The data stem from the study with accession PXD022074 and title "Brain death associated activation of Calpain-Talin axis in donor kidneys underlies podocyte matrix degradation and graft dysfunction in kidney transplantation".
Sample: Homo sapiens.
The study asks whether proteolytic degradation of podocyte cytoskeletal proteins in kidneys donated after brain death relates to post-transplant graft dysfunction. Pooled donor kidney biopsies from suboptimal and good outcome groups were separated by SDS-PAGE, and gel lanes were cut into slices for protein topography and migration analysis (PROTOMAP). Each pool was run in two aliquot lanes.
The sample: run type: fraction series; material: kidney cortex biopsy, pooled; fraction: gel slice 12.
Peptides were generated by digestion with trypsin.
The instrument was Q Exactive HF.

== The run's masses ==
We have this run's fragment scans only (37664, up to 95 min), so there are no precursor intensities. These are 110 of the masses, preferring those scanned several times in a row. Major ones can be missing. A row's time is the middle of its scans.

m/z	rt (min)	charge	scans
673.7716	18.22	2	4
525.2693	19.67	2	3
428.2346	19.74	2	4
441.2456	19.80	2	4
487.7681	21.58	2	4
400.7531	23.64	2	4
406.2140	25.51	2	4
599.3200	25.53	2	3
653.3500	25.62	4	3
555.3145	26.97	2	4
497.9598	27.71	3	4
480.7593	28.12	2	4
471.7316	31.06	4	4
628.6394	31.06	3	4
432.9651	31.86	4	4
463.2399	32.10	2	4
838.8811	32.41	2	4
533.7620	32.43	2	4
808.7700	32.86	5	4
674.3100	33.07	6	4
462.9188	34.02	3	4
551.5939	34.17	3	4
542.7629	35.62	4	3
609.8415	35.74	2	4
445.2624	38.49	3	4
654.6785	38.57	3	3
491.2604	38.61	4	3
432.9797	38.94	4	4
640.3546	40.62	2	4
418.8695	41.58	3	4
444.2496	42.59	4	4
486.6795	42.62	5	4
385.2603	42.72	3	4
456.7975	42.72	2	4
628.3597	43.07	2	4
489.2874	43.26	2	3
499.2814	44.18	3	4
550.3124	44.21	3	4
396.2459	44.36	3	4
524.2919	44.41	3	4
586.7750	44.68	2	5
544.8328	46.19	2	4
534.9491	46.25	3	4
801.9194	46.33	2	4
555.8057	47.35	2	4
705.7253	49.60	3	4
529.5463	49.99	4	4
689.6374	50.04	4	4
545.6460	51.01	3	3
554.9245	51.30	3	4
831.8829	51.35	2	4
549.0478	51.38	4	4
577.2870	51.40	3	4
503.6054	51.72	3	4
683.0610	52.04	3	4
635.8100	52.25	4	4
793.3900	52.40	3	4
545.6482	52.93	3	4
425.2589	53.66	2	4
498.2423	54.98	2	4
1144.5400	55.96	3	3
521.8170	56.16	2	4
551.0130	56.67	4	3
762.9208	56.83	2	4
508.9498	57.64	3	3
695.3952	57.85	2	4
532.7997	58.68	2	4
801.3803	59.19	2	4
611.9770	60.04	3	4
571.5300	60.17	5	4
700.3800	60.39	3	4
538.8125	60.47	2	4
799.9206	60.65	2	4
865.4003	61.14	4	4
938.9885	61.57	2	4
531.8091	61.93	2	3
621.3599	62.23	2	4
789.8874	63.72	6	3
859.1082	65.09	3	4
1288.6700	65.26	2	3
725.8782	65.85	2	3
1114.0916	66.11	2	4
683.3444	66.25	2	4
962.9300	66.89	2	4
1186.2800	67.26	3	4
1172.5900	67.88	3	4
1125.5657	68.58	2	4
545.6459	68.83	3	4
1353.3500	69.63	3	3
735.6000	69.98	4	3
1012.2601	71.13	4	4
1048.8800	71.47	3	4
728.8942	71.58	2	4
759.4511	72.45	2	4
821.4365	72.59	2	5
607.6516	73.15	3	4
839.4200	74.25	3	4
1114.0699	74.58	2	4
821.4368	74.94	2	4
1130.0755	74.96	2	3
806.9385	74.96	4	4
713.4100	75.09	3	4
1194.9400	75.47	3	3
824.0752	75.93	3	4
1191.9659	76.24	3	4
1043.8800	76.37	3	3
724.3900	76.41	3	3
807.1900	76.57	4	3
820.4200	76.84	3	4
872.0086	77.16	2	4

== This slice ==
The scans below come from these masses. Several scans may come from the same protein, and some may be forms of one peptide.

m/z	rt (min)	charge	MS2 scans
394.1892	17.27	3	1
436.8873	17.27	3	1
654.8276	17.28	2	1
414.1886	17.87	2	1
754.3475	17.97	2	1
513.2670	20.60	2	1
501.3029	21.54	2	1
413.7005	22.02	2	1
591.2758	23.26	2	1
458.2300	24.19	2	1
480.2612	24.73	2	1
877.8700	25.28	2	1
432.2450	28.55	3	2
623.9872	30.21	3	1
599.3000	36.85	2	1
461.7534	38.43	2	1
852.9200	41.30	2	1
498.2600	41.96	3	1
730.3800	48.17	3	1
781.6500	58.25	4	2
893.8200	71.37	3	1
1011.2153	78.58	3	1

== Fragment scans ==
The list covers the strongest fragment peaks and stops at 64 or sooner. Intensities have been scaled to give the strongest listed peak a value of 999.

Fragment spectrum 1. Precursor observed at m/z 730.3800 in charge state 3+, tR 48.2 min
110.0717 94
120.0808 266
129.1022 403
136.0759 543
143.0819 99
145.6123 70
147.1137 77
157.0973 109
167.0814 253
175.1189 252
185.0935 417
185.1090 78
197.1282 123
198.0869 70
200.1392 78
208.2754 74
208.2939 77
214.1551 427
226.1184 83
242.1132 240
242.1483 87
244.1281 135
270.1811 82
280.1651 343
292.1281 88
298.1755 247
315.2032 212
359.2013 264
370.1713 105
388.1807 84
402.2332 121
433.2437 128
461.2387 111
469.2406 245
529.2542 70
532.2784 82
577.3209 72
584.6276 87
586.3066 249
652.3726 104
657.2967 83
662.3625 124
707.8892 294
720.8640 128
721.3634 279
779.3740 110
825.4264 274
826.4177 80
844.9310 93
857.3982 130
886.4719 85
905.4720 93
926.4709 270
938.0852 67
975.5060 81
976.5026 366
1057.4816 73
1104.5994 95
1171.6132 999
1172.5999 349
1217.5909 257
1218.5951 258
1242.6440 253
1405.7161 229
Ions assigned: 147.1137 -> y1, 315.2032 -> y3, 402.2332 -> y4, 652.3726 -> y6, 886.4719 -> y8, 1171.6132 -> y11, 586.3066 -> y11²⁺, 1242.6440 -> y12, 1405.7161 -> y13, 143.0819 -> b2, 244.1281 -> b3, 388.1807 -> b5, 129.1022 -> y1-H2O, 200.1392 -> y2-H2O, 298.1755 -> y3-NH3, 226.1184 -> b3-H2O, 370.1713 -> b5-H2O, 469.2406 -> b6-H2O, 461.2387 -> int(PSIY), 532.2784 -> int(PSIYA), 657.2967 -> int(PSTYAH), 110.0717 -> imm H, 136.0759 -> imm Y
Interpretation: AATSGVPSIYAPSTYAHLSPAK
ID confidence: confident, 99%

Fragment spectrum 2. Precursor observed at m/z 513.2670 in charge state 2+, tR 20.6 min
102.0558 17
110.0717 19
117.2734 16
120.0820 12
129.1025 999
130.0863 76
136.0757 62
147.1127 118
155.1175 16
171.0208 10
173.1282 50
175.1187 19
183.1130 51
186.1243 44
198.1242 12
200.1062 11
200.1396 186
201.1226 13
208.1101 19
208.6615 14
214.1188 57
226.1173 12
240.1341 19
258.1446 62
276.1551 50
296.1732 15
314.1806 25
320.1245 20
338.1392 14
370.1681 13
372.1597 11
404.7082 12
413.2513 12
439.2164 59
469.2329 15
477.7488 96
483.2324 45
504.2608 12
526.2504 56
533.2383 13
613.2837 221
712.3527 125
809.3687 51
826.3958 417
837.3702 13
Ions assigned: 147.1127 -> y1, 276.1551 -> y2, 439.2164 -> y3, 526.2504 -> y4, 613.2837 -> y5, 712.3527 -> y6, 826.3958 -> y7, 477.7488 -> y8²⁺, 200.1396 -> b2, 314.1806 -> b3, 413.2513 -> b4, 129.1025 -> y1-H2O, 130.0863 -> y1-NH3, 258.1446 -> y2-H2O, 809.3687 -> y7-NH3, 469.2329 -> y8-NH3²⁺, 183.1130 -> b2-NH3, 296.1732 -> b3-H2O, 198.1242 -> b4-H2O²⁺, 504.2608 -> precursor-H2O²⁺, 186.1243 -> int(NV-CO), 214.1188 -> int(NV), 102.0558 -> imm E, 136.0757 -> imm Y
Interpretation: AKNVSSYEK
ID confidence: confident, 99%

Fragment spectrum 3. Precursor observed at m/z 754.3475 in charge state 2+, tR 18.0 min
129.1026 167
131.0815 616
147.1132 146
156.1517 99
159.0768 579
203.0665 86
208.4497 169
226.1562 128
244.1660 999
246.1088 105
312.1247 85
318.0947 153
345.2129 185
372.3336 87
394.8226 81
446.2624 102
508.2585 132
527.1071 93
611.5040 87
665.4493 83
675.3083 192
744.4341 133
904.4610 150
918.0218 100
Ions assigned: 147.1132 -> y1, 244.1660 -> y2, 345.2129 -> y3, 446.2624 -> y4, 675.3083 -> y12²⁺, 159.0768 -> b2, 246.1088 -> b3, 129.1026 -> y1-H2O, 226.1562 -> y2-H2O, 508.2585 -> y9-NH3²⁺, 131.0815 -> a2, 203.0665 -> int(SD), 318.0947 -> int(SDD)
Interpretation: SASDDQSDQKTTPK
ID confidence: confident, 99%

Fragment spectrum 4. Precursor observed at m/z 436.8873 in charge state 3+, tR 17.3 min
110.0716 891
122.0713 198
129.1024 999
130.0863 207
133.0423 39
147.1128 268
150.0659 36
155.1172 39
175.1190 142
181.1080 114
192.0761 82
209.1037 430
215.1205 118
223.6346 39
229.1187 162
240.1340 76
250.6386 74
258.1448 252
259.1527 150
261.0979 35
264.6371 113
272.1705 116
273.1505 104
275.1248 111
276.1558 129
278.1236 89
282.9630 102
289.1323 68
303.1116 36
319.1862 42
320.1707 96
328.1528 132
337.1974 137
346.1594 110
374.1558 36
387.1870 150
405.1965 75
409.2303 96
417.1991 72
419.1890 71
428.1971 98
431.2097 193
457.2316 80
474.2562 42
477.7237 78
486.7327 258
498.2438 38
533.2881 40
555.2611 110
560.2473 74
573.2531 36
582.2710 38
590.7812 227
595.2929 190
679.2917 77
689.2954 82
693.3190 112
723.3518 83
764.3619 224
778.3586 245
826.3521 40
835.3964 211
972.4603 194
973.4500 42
Ions assigned: 147.1128 -> y1, 276.1558 -> y2, 405.1965 -> y3, 533.2881 -> y4, 693.3190 -> y5, 764.3619 -> y6, 835.3964 -> y7, 972.4603 -> y8, 486.7327 -> y8²⁺, 555.2611 -> y9²⁺, 590.7812 -> y10²⁺, 337.1974 -> b3, 474.2562 -> b4, 273.1505 -> b5²⁺, 129.1024 -> y1-H2O, 130.0863 -> y1-NH3, 258.1448 -> y2-H2O, 387.1870 -> y3-H2O, 477.7237 -> y8-H2O²⁺, 582.2710 -> y10-NH3²⁺, 319.1862 -> b3-H2O, 320.1707 -> b3-NH3, 457.2316 -> b4-NH3, 229.1187 -> b4-NH3²⁺, 264.6371 -> b5-NH3²⁺, 573.2531 -> b10-NH3²⁺, 431.2097 -> precursor-NH3³⁺, 181.1080 -> int(AH-CO), 209.1037 -> int(AH), 275.1248 -> int(HH), 289.1323 -> int(C[Carbamidomethyl]K), 303.1116 -> int(AAC[Carbamidomethyl]), 346.1594 -> int(AHH), 417.1991 -> int(AHHA), 110.0716 -> imm H, 133.0423 -> imm C(cam)
Interpretation: KAHHAAC[Carbamidomethyl]KEEK
ID confidence: confident, 99%

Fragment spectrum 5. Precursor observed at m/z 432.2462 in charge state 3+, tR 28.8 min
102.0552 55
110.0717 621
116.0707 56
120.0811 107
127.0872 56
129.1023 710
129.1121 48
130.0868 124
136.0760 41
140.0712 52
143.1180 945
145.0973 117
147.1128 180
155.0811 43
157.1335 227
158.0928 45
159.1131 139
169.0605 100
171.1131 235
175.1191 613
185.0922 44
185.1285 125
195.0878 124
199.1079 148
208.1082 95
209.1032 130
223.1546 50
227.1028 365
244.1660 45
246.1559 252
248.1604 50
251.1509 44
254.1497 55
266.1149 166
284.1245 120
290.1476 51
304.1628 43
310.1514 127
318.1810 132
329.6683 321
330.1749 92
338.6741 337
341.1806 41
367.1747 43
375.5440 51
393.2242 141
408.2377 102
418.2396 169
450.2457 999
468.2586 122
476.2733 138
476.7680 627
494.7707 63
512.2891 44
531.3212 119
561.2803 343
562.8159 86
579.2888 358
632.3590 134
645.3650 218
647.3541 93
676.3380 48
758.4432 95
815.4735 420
Ions assigned: 175.1191 -> y1, 290.1476 -> y2, 418.2396 -> y3, 531.3212 -> y4, 645.3650 -> y5, 758.4432 -> y6, 815.4735 -> y7, 408.2377 -> y7²⁺, 476.7680 -> y8²⁺, 512.2891 -> y9²⁺, 562.8159 -> y10²⁺, 375.5440 -> y10³⁺, 171.1131 -> b2, 158.0928 -> y1-NH3, 468.2586 -> y8-NH3²⁺, 254.1497 -> b3-H2O, 632.3590 -> b7-H2O, 143.1180 -> a2, 244.1660 -> a3, 310.1514 -> int(TAH), 367.1747 -> int(TAHG), 110.0717 -> imm H, 129.1121 -> imm R
Interpretation: GLTAHGINIKDR
ID confidence: confident, 99%

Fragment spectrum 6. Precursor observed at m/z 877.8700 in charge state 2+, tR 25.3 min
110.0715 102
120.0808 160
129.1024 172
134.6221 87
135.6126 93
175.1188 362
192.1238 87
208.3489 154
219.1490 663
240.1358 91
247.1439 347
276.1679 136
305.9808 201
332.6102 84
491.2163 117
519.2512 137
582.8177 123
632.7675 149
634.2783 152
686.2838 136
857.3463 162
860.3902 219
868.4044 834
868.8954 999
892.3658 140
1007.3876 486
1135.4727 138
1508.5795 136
Ions assigned: 175.1188 -> y1, 276.1679 -> y2, 519.2512 -> y4, 634.2783 -> y5, 892.3658 -> y7, 1007.3876 -> y8, 1135.4727 -> y9, 632.7675 -> y10²⁺, 1508.5795 -> y12, 247.1439 -> b2, 491.2163 -> b4, 219.1490 -> a2, 120.0808 -> imm F
Interpretation: FVEDEKDEEDNETR
ID confidence: confident, 99%

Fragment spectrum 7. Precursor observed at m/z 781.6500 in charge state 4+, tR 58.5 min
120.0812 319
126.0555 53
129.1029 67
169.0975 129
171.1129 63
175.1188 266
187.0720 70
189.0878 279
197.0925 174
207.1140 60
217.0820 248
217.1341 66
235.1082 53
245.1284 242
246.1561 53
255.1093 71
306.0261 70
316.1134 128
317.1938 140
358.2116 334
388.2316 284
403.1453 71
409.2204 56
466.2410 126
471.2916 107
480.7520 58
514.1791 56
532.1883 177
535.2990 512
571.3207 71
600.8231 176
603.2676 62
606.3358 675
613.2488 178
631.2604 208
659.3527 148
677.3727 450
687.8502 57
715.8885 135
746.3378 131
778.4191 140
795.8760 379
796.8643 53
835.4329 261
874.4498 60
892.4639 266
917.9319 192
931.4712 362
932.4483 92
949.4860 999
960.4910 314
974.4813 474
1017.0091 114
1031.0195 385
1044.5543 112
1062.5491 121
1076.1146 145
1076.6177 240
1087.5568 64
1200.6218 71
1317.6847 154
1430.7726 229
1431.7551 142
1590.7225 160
Ions assigned: 175.1188 -> y1, 466.2410 -> y4, 795.8760 -> y15²⁺, 931.4712 -> b8, 1087.5568 -> b20-H2O²⁺, 388.2316 -> a3, 120.0812 -> imm F
Interpretation: KWTTVDSISVNTSLDQNSSKHGAISSGFR selected as M+1
ID confidence: tentative, 55%
Could also be: another sequence or form (tentative, 45%)

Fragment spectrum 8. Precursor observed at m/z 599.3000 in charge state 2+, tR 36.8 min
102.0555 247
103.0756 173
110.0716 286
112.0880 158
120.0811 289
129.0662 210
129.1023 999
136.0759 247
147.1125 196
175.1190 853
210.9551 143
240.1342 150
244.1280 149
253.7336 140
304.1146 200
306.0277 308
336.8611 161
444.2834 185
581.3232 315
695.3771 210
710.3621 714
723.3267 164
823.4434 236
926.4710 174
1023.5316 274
Ions assigned: 175.1190 -> y1, 581.3232 -> y4, 710.3621 -> y5, 823.4434 -> y6, 1023.5316 -> y8, 304.1146 -> b3, 102.0555 -> imm E, 112.0880 -> imm R-NH3, 120.0811 -> imm F
Interpretation: SSEALEFMKR
ID confidence: confident, 99%

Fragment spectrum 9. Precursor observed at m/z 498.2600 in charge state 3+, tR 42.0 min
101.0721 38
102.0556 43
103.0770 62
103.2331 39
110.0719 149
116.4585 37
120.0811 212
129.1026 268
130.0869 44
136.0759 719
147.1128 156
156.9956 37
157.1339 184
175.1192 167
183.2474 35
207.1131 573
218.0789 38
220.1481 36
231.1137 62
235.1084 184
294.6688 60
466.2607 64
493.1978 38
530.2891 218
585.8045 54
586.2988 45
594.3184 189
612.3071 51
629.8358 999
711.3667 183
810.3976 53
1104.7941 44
Ions assigned: 175.1192 -> y1, 294.6688 -> y4²⁺, 466.2607 -> y7²⁺, 530.2891 -> y8²⁺, 594.3184 -> y9²⁺, 629.8358 -> y10²⁺, 711.3667 -> y11²⁺, 235.1084 -> b2, 585.8045 -> y9-NH3²⁺, 207.1131 -> a2, 101.0721 -> imm Q, 102.0556 -> imm E, 136.0759 -> imm Y
Interpretation: AYAQQLTEWARR
ID confidence: confident, 99%

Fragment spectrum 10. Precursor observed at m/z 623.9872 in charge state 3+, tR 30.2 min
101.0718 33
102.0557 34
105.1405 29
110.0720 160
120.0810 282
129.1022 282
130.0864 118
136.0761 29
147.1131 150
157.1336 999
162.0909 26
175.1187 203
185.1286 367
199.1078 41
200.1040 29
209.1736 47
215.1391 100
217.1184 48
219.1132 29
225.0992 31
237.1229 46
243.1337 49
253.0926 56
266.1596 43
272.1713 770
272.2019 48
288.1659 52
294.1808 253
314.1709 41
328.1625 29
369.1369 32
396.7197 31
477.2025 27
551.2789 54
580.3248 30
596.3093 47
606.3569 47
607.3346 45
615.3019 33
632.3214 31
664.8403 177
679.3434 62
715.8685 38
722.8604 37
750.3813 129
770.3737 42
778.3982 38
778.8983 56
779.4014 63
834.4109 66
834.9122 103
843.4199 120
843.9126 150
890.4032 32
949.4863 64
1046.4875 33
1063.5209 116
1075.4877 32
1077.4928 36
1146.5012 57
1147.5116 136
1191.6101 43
Ions assigned: 147.1131 -> y1, 294.1808 -> y2, 551.2789 -> y4, 750.3813 -> y6, 949.4863 -> y8, 1063.5209 -> y9, 664.8403 -> y11²⁺, 778.8983 -> y13²⁺, 843.4199 -> y14²⁺, 185.1286 -> b2, 314.1709 -> b3, 679.3434 -> b6, 1191.6101 -> b11, 596.3093 -> b11²⁺, 129.1022 -> y1-H2O, 130.0864 -> y1-NH3, 1046.4875 -> y9-NH3, 770.3737 -> y13-NH3²⁺, 834.4109 -> y14-H2O²⁺, 834.9122 -> y14-NH3²⁺, 715.8685 -> b13-NH3²⁺, 157.1336 -> a2, 200.1040 -> int(AQ), 215.1391 -> int(LE-CO), 225.0992 -> int(DH-CO), 243.1337 -> int(LE), 253.0926 -> int(DH), 266.1596 -> int(HK), 328.1625 -> int(QAQ), 101.0718 -> imm Q, 102.0557 -> imm E, 110.0720 -> imm H, 120.0810 -> imm F, 779.4014 -> y13²⁺ iso1
Interpretation: ALELDHKNAQAQQEFK
ID confidence: confident, 99%

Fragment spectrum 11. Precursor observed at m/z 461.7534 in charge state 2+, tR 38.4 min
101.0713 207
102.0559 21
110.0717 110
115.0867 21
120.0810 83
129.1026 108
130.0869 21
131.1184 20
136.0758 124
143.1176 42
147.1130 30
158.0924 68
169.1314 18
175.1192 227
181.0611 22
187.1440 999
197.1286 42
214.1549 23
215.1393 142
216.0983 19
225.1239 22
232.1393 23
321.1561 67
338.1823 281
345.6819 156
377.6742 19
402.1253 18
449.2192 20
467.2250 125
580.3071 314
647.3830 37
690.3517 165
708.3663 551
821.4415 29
Ions assigned: 175.1192 -> y1, 338.1823 -> y2, 467.2250 -> y3, 580.3071 -> y4, 708.3663 -> y5, 215.1393 -> b2, 158.0924 -> y1-NH3, 321.1561 -> y2-NH3, 449.2192 -> y3-H2O, 690.3517 -> y5-H2O, 345.6819 -> y5-H2O²⁺, 197.1286 -> b2-H2O, 187.1440 -> a2, 101.0713 -> imm Q, 102.0559 -> imm E, 136.0758 -> imm Y
Interpretation: TLQLEYR
ID confidence: confident, 99%

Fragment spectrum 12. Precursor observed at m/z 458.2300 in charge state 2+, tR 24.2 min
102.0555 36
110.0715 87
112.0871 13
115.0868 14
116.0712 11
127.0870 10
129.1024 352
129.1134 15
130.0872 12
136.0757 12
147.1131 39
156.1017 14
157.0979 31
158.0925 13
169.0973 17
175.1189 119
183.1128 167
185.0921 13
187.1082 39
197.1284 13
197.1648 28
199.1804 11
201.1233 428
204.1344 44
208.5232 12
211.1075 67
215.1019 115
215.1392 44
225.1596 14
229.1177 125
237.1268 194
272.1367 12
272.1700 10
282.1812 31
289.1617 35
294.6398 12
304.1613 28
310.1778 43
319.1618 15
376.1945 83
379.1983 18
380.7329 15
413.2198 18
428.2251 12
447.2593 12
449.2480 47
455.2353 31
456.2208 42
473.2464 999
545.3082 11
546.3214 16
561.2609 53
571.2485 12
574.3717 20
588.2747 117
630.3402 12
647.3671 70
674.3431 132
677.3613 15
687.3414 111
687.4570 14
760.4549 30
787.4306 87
Ions assigned: 175.1189 -> y1, 289.1617 -> y3, 376.1945 -> y4, 473.2464 -> y5, 237.1268 -> y5²⁺, 588.2747 -> y6, 294.6398 -> y6²⁺, 687.3414 -> y7, 229.1177 -> b2, 158.0925 -> y1-NH3, 272.1367 -> y3-NH3, 455.2353 -> y5-H2O, 456.2208 -> y5-NH3, 571.2485 -> y6-NH3, 211.1075 -> b2-H2O, 310.1778 -> b3-H2O, 102.0555 -> a1, 201.1233 -> a2, 185.0921 -> int(PS), 187.1082 -> int(VD-CO), 215.1019 -> int(VD), 112.0871 -> imm R-NH3, 129.1134 -> imm R
Interpretation: EVVDPSGGR
ID confidence: confident, 99%
Another precursor seems to contribute: GVITVKDGK (2+), giving 147.1131 -> y1, 157.0979 -> b2, 204.1344 -> y2, 319.1618 -> y3, 447.2593 -> y4, 546.3214 -> y5, 647.3671 -> y6, 760.4549 -> y7

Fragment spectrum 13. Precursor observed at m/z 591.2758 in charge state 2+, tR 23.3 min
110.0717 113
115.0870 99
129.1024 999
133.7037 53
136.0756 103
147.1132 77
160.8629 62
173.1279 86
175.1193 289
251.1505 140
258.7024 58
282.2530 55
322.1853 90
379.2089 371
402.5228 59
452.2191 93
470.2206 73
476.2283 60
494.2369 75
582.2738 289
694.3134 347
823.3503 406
Ions assigned: 175.1193 -> y1, 322.1853 -> y2, 379.2089 -> y3, 494.2369 -> y4, 694.3134 -> y6, 823.3503 -> y7, 476.2283 -> y8²⁺, 470.2206 -> b4-H2O, 582.2738 -> precursor-H2O²⁺
Interpretation: ETKEAEDGFR
ID confidence: confident, 99%

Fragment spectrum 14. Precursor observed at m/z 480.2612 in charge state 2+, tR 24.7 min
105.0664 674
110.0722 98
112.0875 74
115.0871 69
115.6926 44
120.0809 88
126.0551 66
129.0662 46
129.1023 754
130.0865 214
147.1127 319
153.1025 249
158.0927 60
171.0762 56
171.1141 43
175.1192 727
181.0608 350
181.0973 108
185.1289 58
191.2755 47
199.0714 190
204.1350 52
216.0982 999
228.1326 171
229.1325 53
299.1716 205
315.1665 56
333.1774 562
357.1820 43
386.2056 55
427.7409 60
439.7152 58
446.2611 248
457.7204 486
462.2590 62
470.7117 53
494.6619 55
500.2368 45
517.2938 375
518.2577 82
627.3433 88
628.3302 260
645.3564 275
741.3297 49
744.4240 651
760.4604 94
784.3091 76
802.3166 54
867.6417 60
Ions assigned: 147.1127 -> y1, 333.1774 -> y3, 446.2611 -> y4, 517.2938 -> y5, 645.3564 -> y6, 744.4240 -> y7, 216.0982 -> b2, 315.1665 -> b3, 627.3433 -> b6, 129.1023 -> y1-H2O, 130.0865 -> y1-NH3, 628.3302 -> y6-NH3, 427.7409 -> y8-H2O²⁺, 199.0714 -> b2-NH3, 171.1141 -> int(IG), 185.1289 -> int(AI), 228.1326 -> int(QV), 299.1716 -> int(VQA)
Interpretation: SQVQAIGEK
ID confidence: confident, 99%

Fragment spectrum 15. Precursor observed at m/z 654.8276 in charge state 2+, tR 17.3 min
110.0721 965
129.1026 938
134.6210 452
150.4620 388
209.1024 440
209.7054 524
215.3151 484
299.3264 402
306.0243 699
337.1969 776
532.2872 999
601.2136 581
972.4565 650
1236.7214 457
Ions assigned: 972.4565 -> y8, 337.1969 -> b3, 129.1026 -> y1-H2O, 110.0721 -> imm H
Interpretation: KAHHAAC[Carbamidomethyl]KEEK
ID confidence: tentative, 60%
Could also be: another sequence or form (tentative, 40%)

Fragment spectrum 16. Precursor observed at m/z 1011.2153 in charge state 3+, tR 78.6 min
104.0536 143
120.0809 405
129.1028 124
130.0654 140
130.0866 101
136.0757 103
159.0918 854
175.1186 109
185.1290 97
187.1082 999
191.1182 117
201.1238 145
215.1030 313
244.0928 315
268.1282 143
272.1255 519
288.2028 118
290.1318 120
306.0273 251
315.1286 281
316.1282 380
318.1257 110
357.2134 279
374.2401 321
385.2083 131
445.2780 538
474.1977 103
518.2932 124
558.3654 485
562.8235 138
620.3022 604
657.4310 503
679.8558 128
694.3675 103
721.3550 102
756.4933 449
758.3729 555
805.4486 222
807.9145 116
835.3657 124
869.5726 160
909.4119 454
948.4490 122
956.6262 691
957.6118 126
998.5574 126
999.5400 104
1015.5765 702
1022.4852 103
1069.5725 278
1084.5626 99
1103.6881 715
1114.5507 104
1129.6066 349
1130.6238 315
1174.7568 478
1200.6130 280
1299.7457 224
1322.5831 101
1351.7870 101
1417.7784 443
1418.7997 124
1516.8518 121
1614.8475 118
Ions assigned: 374.2401 -> y3, 445.2780 -> y4, 558.3654 -> y5, 657.4310 -> y6, 756.4933 -> y7, 869.5726 -> y8, 956.6262 -> y9, 1103.6881 -> y10, 1417.7784 -> y13, 1516.8518 -> y14, 215.1030 -> b2, 272.1255 -> b3, 385.2083 -> b4, 998.5574 -> b9, 1069.5725 -> b10, 1200.6130 -> b11, 758.3729 -> b13²⁺, 1614.8475 -> b14, 807.9145 -> b14²⁺, 129.1028 -> y1-H2O, 130.0866 -> y1-NH3, 357.2134 -> y3-NH3, 187.1082 -> a2, 185.1290 -> int(IA), 201.1238 -> int(SL), 244.0928 -> int(NE), 290.1318 -> int(MW-CO), 315.1286 -> int(NEA), 316.1282 -> int(WE), 318.1257 -> int(MW), 104.0536 -> imm M, 120.0809 -> imm F, 159.0918 -> imm W
Interpretation: DVGLKKEDIAMWEVNEAFSLVVLANIK
ID confidence: confident, 99%

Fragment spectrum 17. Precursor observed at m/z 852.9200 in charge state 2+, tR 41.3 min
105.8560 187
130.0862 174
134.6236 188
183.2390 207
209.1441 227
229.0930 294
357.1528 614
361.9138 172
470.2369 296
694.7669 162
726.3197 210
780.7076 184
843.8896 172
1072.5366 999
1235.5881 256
Ions assigned: 1072.5366 -> y10, 1235.5881 -> y11, 229.0930 -> b2, 357.1528 -> b3, 470.2369 -> b4, 130.0862 -> y1-NH3
Interpretation: NNQLYPGESFAHSIK
ID confidence: fairly confident, 90%

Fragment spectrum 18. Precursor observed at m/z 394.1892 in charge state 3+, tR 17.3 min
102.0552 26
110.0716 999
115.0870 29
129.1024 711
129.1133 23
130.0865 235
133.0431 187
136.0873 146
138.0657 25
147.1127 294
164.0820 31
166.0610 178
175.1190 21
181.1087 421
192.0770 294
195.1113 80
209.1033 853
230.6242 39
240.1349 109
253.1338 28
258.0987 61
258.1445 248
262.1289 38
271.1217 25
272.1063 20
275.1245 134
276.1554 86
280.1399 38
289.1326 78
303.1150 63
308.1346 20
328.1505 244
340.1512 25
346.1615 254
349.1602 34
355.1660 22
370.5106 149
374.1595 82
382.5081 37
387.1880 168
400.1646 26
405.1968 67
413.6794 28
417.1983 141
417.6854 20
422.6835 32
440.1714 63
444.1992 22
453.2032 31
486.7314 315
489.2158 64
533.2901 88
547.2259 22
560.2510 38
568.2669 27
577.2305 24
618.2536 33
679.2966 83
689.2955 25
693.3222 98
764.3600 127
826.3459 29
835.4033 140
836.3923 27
Against scan 4, this peptide measures about 128.09 Da lighter. Recurring here: scan 4's y1, y2, y3, y4, y5, y6, y7 and y8²⁺. Moved by the same mass: that scan's b3 to 209.1033 (b2 here), b4 to 346.1615 (b3 here).
Ions assigned: 147.1127 -> y1, 276.1554 -> y2, 405.1968 -> y3, 533.2901 -> y4, 693.3222 -> y5, 764.3600 -> y6, 835.4033 -> y7, 486.7314 -> y8²⁺, 370.5106 -> y9³⁺, 209.1033 -> b2, 346.1615 -> b3, 417.1983 -> b4, 453.2032 -> b8²⁺, 129.1024 -> y1-H2O, 130.0865 -> y1-NH3, 258.1445 -> y2-H2O, 387.1880 -> y3-H2O, 328.1505 -> b3-H2O, 444.1992 -> b8-H2O²⁺, 181.1087 -> a2, 275.1245 -> int(HH), 280.1399 -> int(HAA), 289.1326 -> int(C[Carbamidomethyl]K), 440.1714 -> int(HAAC[Carbamidomethyl]), 102.0552 -> imm E, 110.0716 -> imm H, 133.0431 -> imm C(cam)
Interpretation: AHHAAC[Carbamidomethyl]KEEK
ID confidence: confident, 99%

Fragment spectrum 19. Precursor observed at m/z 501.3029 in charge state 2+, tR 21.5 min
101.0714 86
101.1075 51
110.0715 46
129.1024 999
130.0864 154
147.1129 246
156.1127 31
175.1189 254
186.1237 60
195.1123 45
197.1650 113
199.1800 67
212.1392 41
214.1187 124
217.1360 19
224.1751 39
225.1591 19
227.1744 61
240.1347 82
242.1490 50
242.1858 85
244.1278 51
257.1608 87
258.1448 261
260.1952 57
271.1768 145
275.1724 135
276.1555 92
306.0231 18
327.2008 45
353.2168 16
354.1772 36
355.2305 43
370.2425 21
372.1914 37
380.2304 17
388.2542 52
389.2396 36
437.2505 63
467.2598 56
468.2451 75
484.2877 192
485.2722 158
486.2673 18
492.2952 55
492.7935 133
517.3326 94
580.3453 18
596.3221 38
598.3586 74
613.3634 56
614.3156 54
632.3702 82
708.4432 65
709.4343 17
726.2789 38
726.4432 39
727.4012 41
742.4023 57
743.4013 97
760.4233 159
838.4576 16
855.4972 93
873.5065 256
Ions assigned: 147.1129 -> y1, 276.1555 -> y2, 389.2396 -> y3, 517.3326 -> y4, 632.3702 -> y5, 760.4233 -> y6, 873.5065 -> y7, 437.2505 -> y7²⁺, 242.1858 -> b2, 370.2425 -> b3, 485.2722 -> b4, 613.3634 -> b5, 726.4432 -> b6, 855.4972 -> b7, 129.1024 -> y1-H2O, 130.0864 -> y1-NH3, 258.1448 -> y2-H2O, 742.4023 -> y6-H2O, 743.4013 -> y6-NH3, 224.1751 -> b2-H2O, 225.1591 -> b2-NH3, 353.2168 -> b3-NH3, 467.2598 -> b4-H2O, 468.2451 -> b4-NH3, 708.4432 -> b6-H2O, 709.4343 -> b6-NH3, 838.4576 -> b7-NH3, 101.1075 -> a1, 492.2952 -> precursor-H2O²⁺, 492.7935 -> precursor-NH3²⁺, 242.1490 -> int(LQ), 244.1278 -> int(DK), 101.0714 -> imm Q
Interpretation: KLQDKIEK
ID confidence: confident, 99%

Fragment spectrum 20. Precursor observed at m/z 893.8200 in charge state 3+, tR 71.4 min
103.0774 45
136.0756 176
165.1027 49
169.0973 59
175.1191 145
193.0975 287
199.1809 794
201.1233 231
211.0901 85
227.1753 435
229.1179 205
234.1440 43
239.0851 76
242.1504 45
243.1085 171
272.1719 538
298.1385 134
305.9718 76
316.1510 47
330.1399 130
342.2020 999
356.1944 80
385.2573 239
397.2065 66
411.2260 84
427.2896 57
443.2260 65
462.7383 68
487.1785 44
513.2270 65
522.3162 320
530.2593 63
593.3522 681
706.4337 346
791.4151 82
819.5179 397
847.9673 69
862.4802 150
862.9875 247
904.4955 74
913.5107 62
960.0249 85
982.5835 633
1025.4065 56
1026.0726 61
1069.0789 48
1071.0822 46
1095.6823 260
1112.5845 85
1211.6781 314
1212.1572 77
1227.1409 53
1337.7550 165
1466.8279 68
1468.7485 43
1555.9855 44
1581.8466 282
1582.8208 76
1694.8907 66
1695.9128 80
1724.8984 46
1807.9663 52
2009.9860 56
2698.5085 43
Ions assigned: no ion series assigned
Interpretation: unknown

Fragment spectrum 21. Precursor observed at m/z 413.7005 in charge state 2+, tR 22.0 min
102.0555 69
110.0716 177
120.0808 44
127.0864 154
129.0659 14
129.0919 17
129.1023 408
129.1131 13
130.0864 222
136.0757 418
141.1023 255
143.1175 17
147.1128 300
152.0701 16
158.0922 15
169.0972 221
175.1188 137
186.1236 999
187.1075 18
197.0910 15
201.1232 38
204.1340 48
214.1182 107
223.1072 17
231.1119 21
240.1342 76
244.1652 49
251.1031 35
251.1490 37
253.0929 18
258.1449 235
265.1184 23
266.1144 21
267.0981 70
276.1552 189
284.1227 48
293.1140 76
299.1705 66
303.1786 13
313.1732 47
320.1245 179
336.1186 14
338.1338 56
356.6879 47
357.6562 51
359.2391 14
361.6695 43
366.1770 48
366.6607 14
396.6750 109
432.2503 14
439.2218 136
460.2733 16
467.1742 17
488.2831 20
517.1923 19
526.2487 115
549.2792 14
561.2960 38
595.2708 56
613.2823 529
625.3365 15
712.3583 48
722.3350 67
Relative to scan 2, this peptide measures about 199.13 Da lighter. Recurring here: that scan's y1, y2, y3, y4 and y5. Moved by the same mass: that scan's b4 to 214.1182 (b2 here).
Ions assigned: 147.1128 -> y1, 276.1552 -> y2, 439.2218 -> y3, 526.2487 -> y4, 613.2823 -> y5, 214.1182 -> b2, 129.1023 -> y1-H2O, 130.0864 -> y1-NH3, 258.1449 -> y2-H2O, 595.2708 -> y5-H2O, 197.0910 -> b2-NH3, 284.1227 -> b3-NH3, 186.1236 -> a2, 169.0972 -> int(VS-H2O), 187.1075 -> int(VS), 223.1072 -> int(SY-CO), 251.1031 -> int(SY), 265.1184 -> int(YE-CO), 293.1140 -> int(YE), 320.1245 -> int(SSY-H2O), 338.1338 -> int(SSY), 467.1742 -> int(SSYE), 102.0555 -> imm E, 136.0757 -> imm Y
Interpretation: NVSSYEK
ID confidence: confident, 99%

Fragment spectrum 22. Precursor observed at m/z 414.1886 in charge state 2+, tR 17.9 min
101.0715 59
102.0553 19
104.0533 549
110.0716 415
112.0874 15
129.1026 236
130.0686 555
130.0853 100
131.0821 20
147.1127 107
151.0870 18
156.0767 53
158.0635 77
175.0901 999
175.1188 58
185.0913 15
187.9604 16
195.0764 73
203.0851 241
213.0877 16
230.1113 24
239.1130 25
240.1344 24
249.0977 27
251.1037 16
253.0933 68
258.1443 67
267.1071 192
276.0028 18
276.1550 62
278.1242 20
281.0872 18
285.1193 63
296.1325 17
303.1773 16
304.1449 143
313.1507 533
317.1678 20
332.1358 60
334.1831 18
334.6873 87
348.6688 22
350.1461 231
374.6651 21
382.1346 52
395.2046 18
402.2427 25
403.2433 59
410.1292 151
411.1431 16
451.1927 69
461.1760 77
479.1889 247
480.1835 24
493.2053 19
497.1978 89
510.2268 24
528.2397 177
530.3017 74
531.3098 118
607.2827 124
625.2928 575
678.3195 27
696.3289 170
Ions assigned: 147.1127 -> y1, 276.1550 -> y2, 528.2397 -> y4, 625.2928 -> y5, 313.1507 -> y5²⁺, 696.3289 -> y6, 348.6688 -> y6²⁺, 203.0851 -> b2, 129.1026 -> y1-H2O, 130.0853 -> y1-NH3, 258.1443 -> y2-H2O, 395.2046 -> y3-H2O, 510.2268 -> y4-H2O, 607.2827 -> y5-H2O, 304.1449 -> y5-H2O²⁺, 678.3195 -> y6-H2O, 175.0901 -> a2, 185.0913 -> int(PD-CO), 213.0877 -> int(PD), 239.1130 -> int(HE-CO), 249.0977 -> int(HE-H2O), 253.0933 -> int(DH), 267.1071 -> int(HE), 350.1461 -> int(PDH), 382.1346 -> int(DHE), 479.1889 -> int(PDHE), 102.0553 -> imm E, 104.0533 -> imm M, 110.0716 -> imm H
Interpretation: MAPDHEK
ID confidence: confident, 98%

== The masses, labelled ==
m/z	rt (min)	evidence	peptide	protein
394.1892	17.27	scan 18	AHHAAC[Carbamidomethyl]KEEK	PACSIN2
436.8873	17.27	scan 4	KAHHAAC[Carbamidomethyl]KEEK	PACSIN2
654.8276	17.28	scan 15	KAHHAAC[Carbamidomethyl]KEEK (uncertain)	PACSIN2, if the peptide is right
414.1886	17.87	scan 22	MAPDHEK	DNAJC7
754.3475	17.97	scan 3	SASDDQSDQKTTPK	P4HA1
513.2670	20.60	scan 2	AKNVSSYEK	PACSIN2
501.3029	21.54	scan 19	KLQDKIEK	PACSIN2
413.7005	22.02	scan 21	NVSSYEK	PACSIN2
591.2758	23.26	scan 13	ETKEAEDGFR	PACSIN2 (or a close relative)
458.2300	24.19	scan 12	EVVDPSGGR	WASH2P (or a close relative)
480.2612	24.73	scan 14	SQVQAIGEK	WASH2P (or a close relative)
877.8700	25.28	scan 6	FVEDEKDEEDNETR	LRRC1
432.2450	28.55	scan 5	GLTAHGINIKDR	CARS2
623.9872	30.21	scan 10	ALELDHKNAQAQQEFK	DNAJC7
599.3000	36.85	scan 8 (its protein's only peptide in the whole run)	SSEALEFMKR	BSDC1 (rests on one peptide)
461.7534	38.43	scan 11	TLQLEYR	CPNE1
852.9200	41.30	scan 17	NNQLYPGESFAHSIK	PRORP
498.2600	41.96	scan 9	AYAQQLTEWARR	PACSIN2
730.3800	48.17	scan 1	AATSGVPSIYAPSTYAHLSPAK	LSR
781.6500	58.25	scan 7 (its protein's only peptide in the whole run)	KWTTVDSISVNTSLDQNSSKHGAISSGFR selected as M+1 (uncertain)	TNRC6A, if the peptide is right (rests on one peptide)
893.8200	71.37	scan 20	unassigned	-
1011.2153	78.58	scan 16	DVGLKKEDIAMWEVNEAFSLVVLANIK	ACAT1

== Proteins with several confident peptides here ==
- Scans 2, 4, 9, 13, 18, 19 and 21: 7 peptides of Protein kinase C and casein kinase substrate in neurons protein 2 (PACSIN2, Q9UNF0). These scans cover residues 54-65, 130-139, 157-167, 189-196 and 382-390 of its 486 residues. 1 of the peptides could also come from a close relative. Scan 15 may belong here too.
- Scans 10 and 22: 2 peptides of DnaJ homolog subfamily C member 7 (DNAJC7, Q99615). These scans cover residues 122-137 and 239-245 of its 494 residues.
- Scans 12 and 14: 2 peptides of WAS protein family homolog 2 (WASH2P, Q6VEQ5). These scans cover residues 60-68 and 354-362 of its 465 residues. Each could also come from a close relative.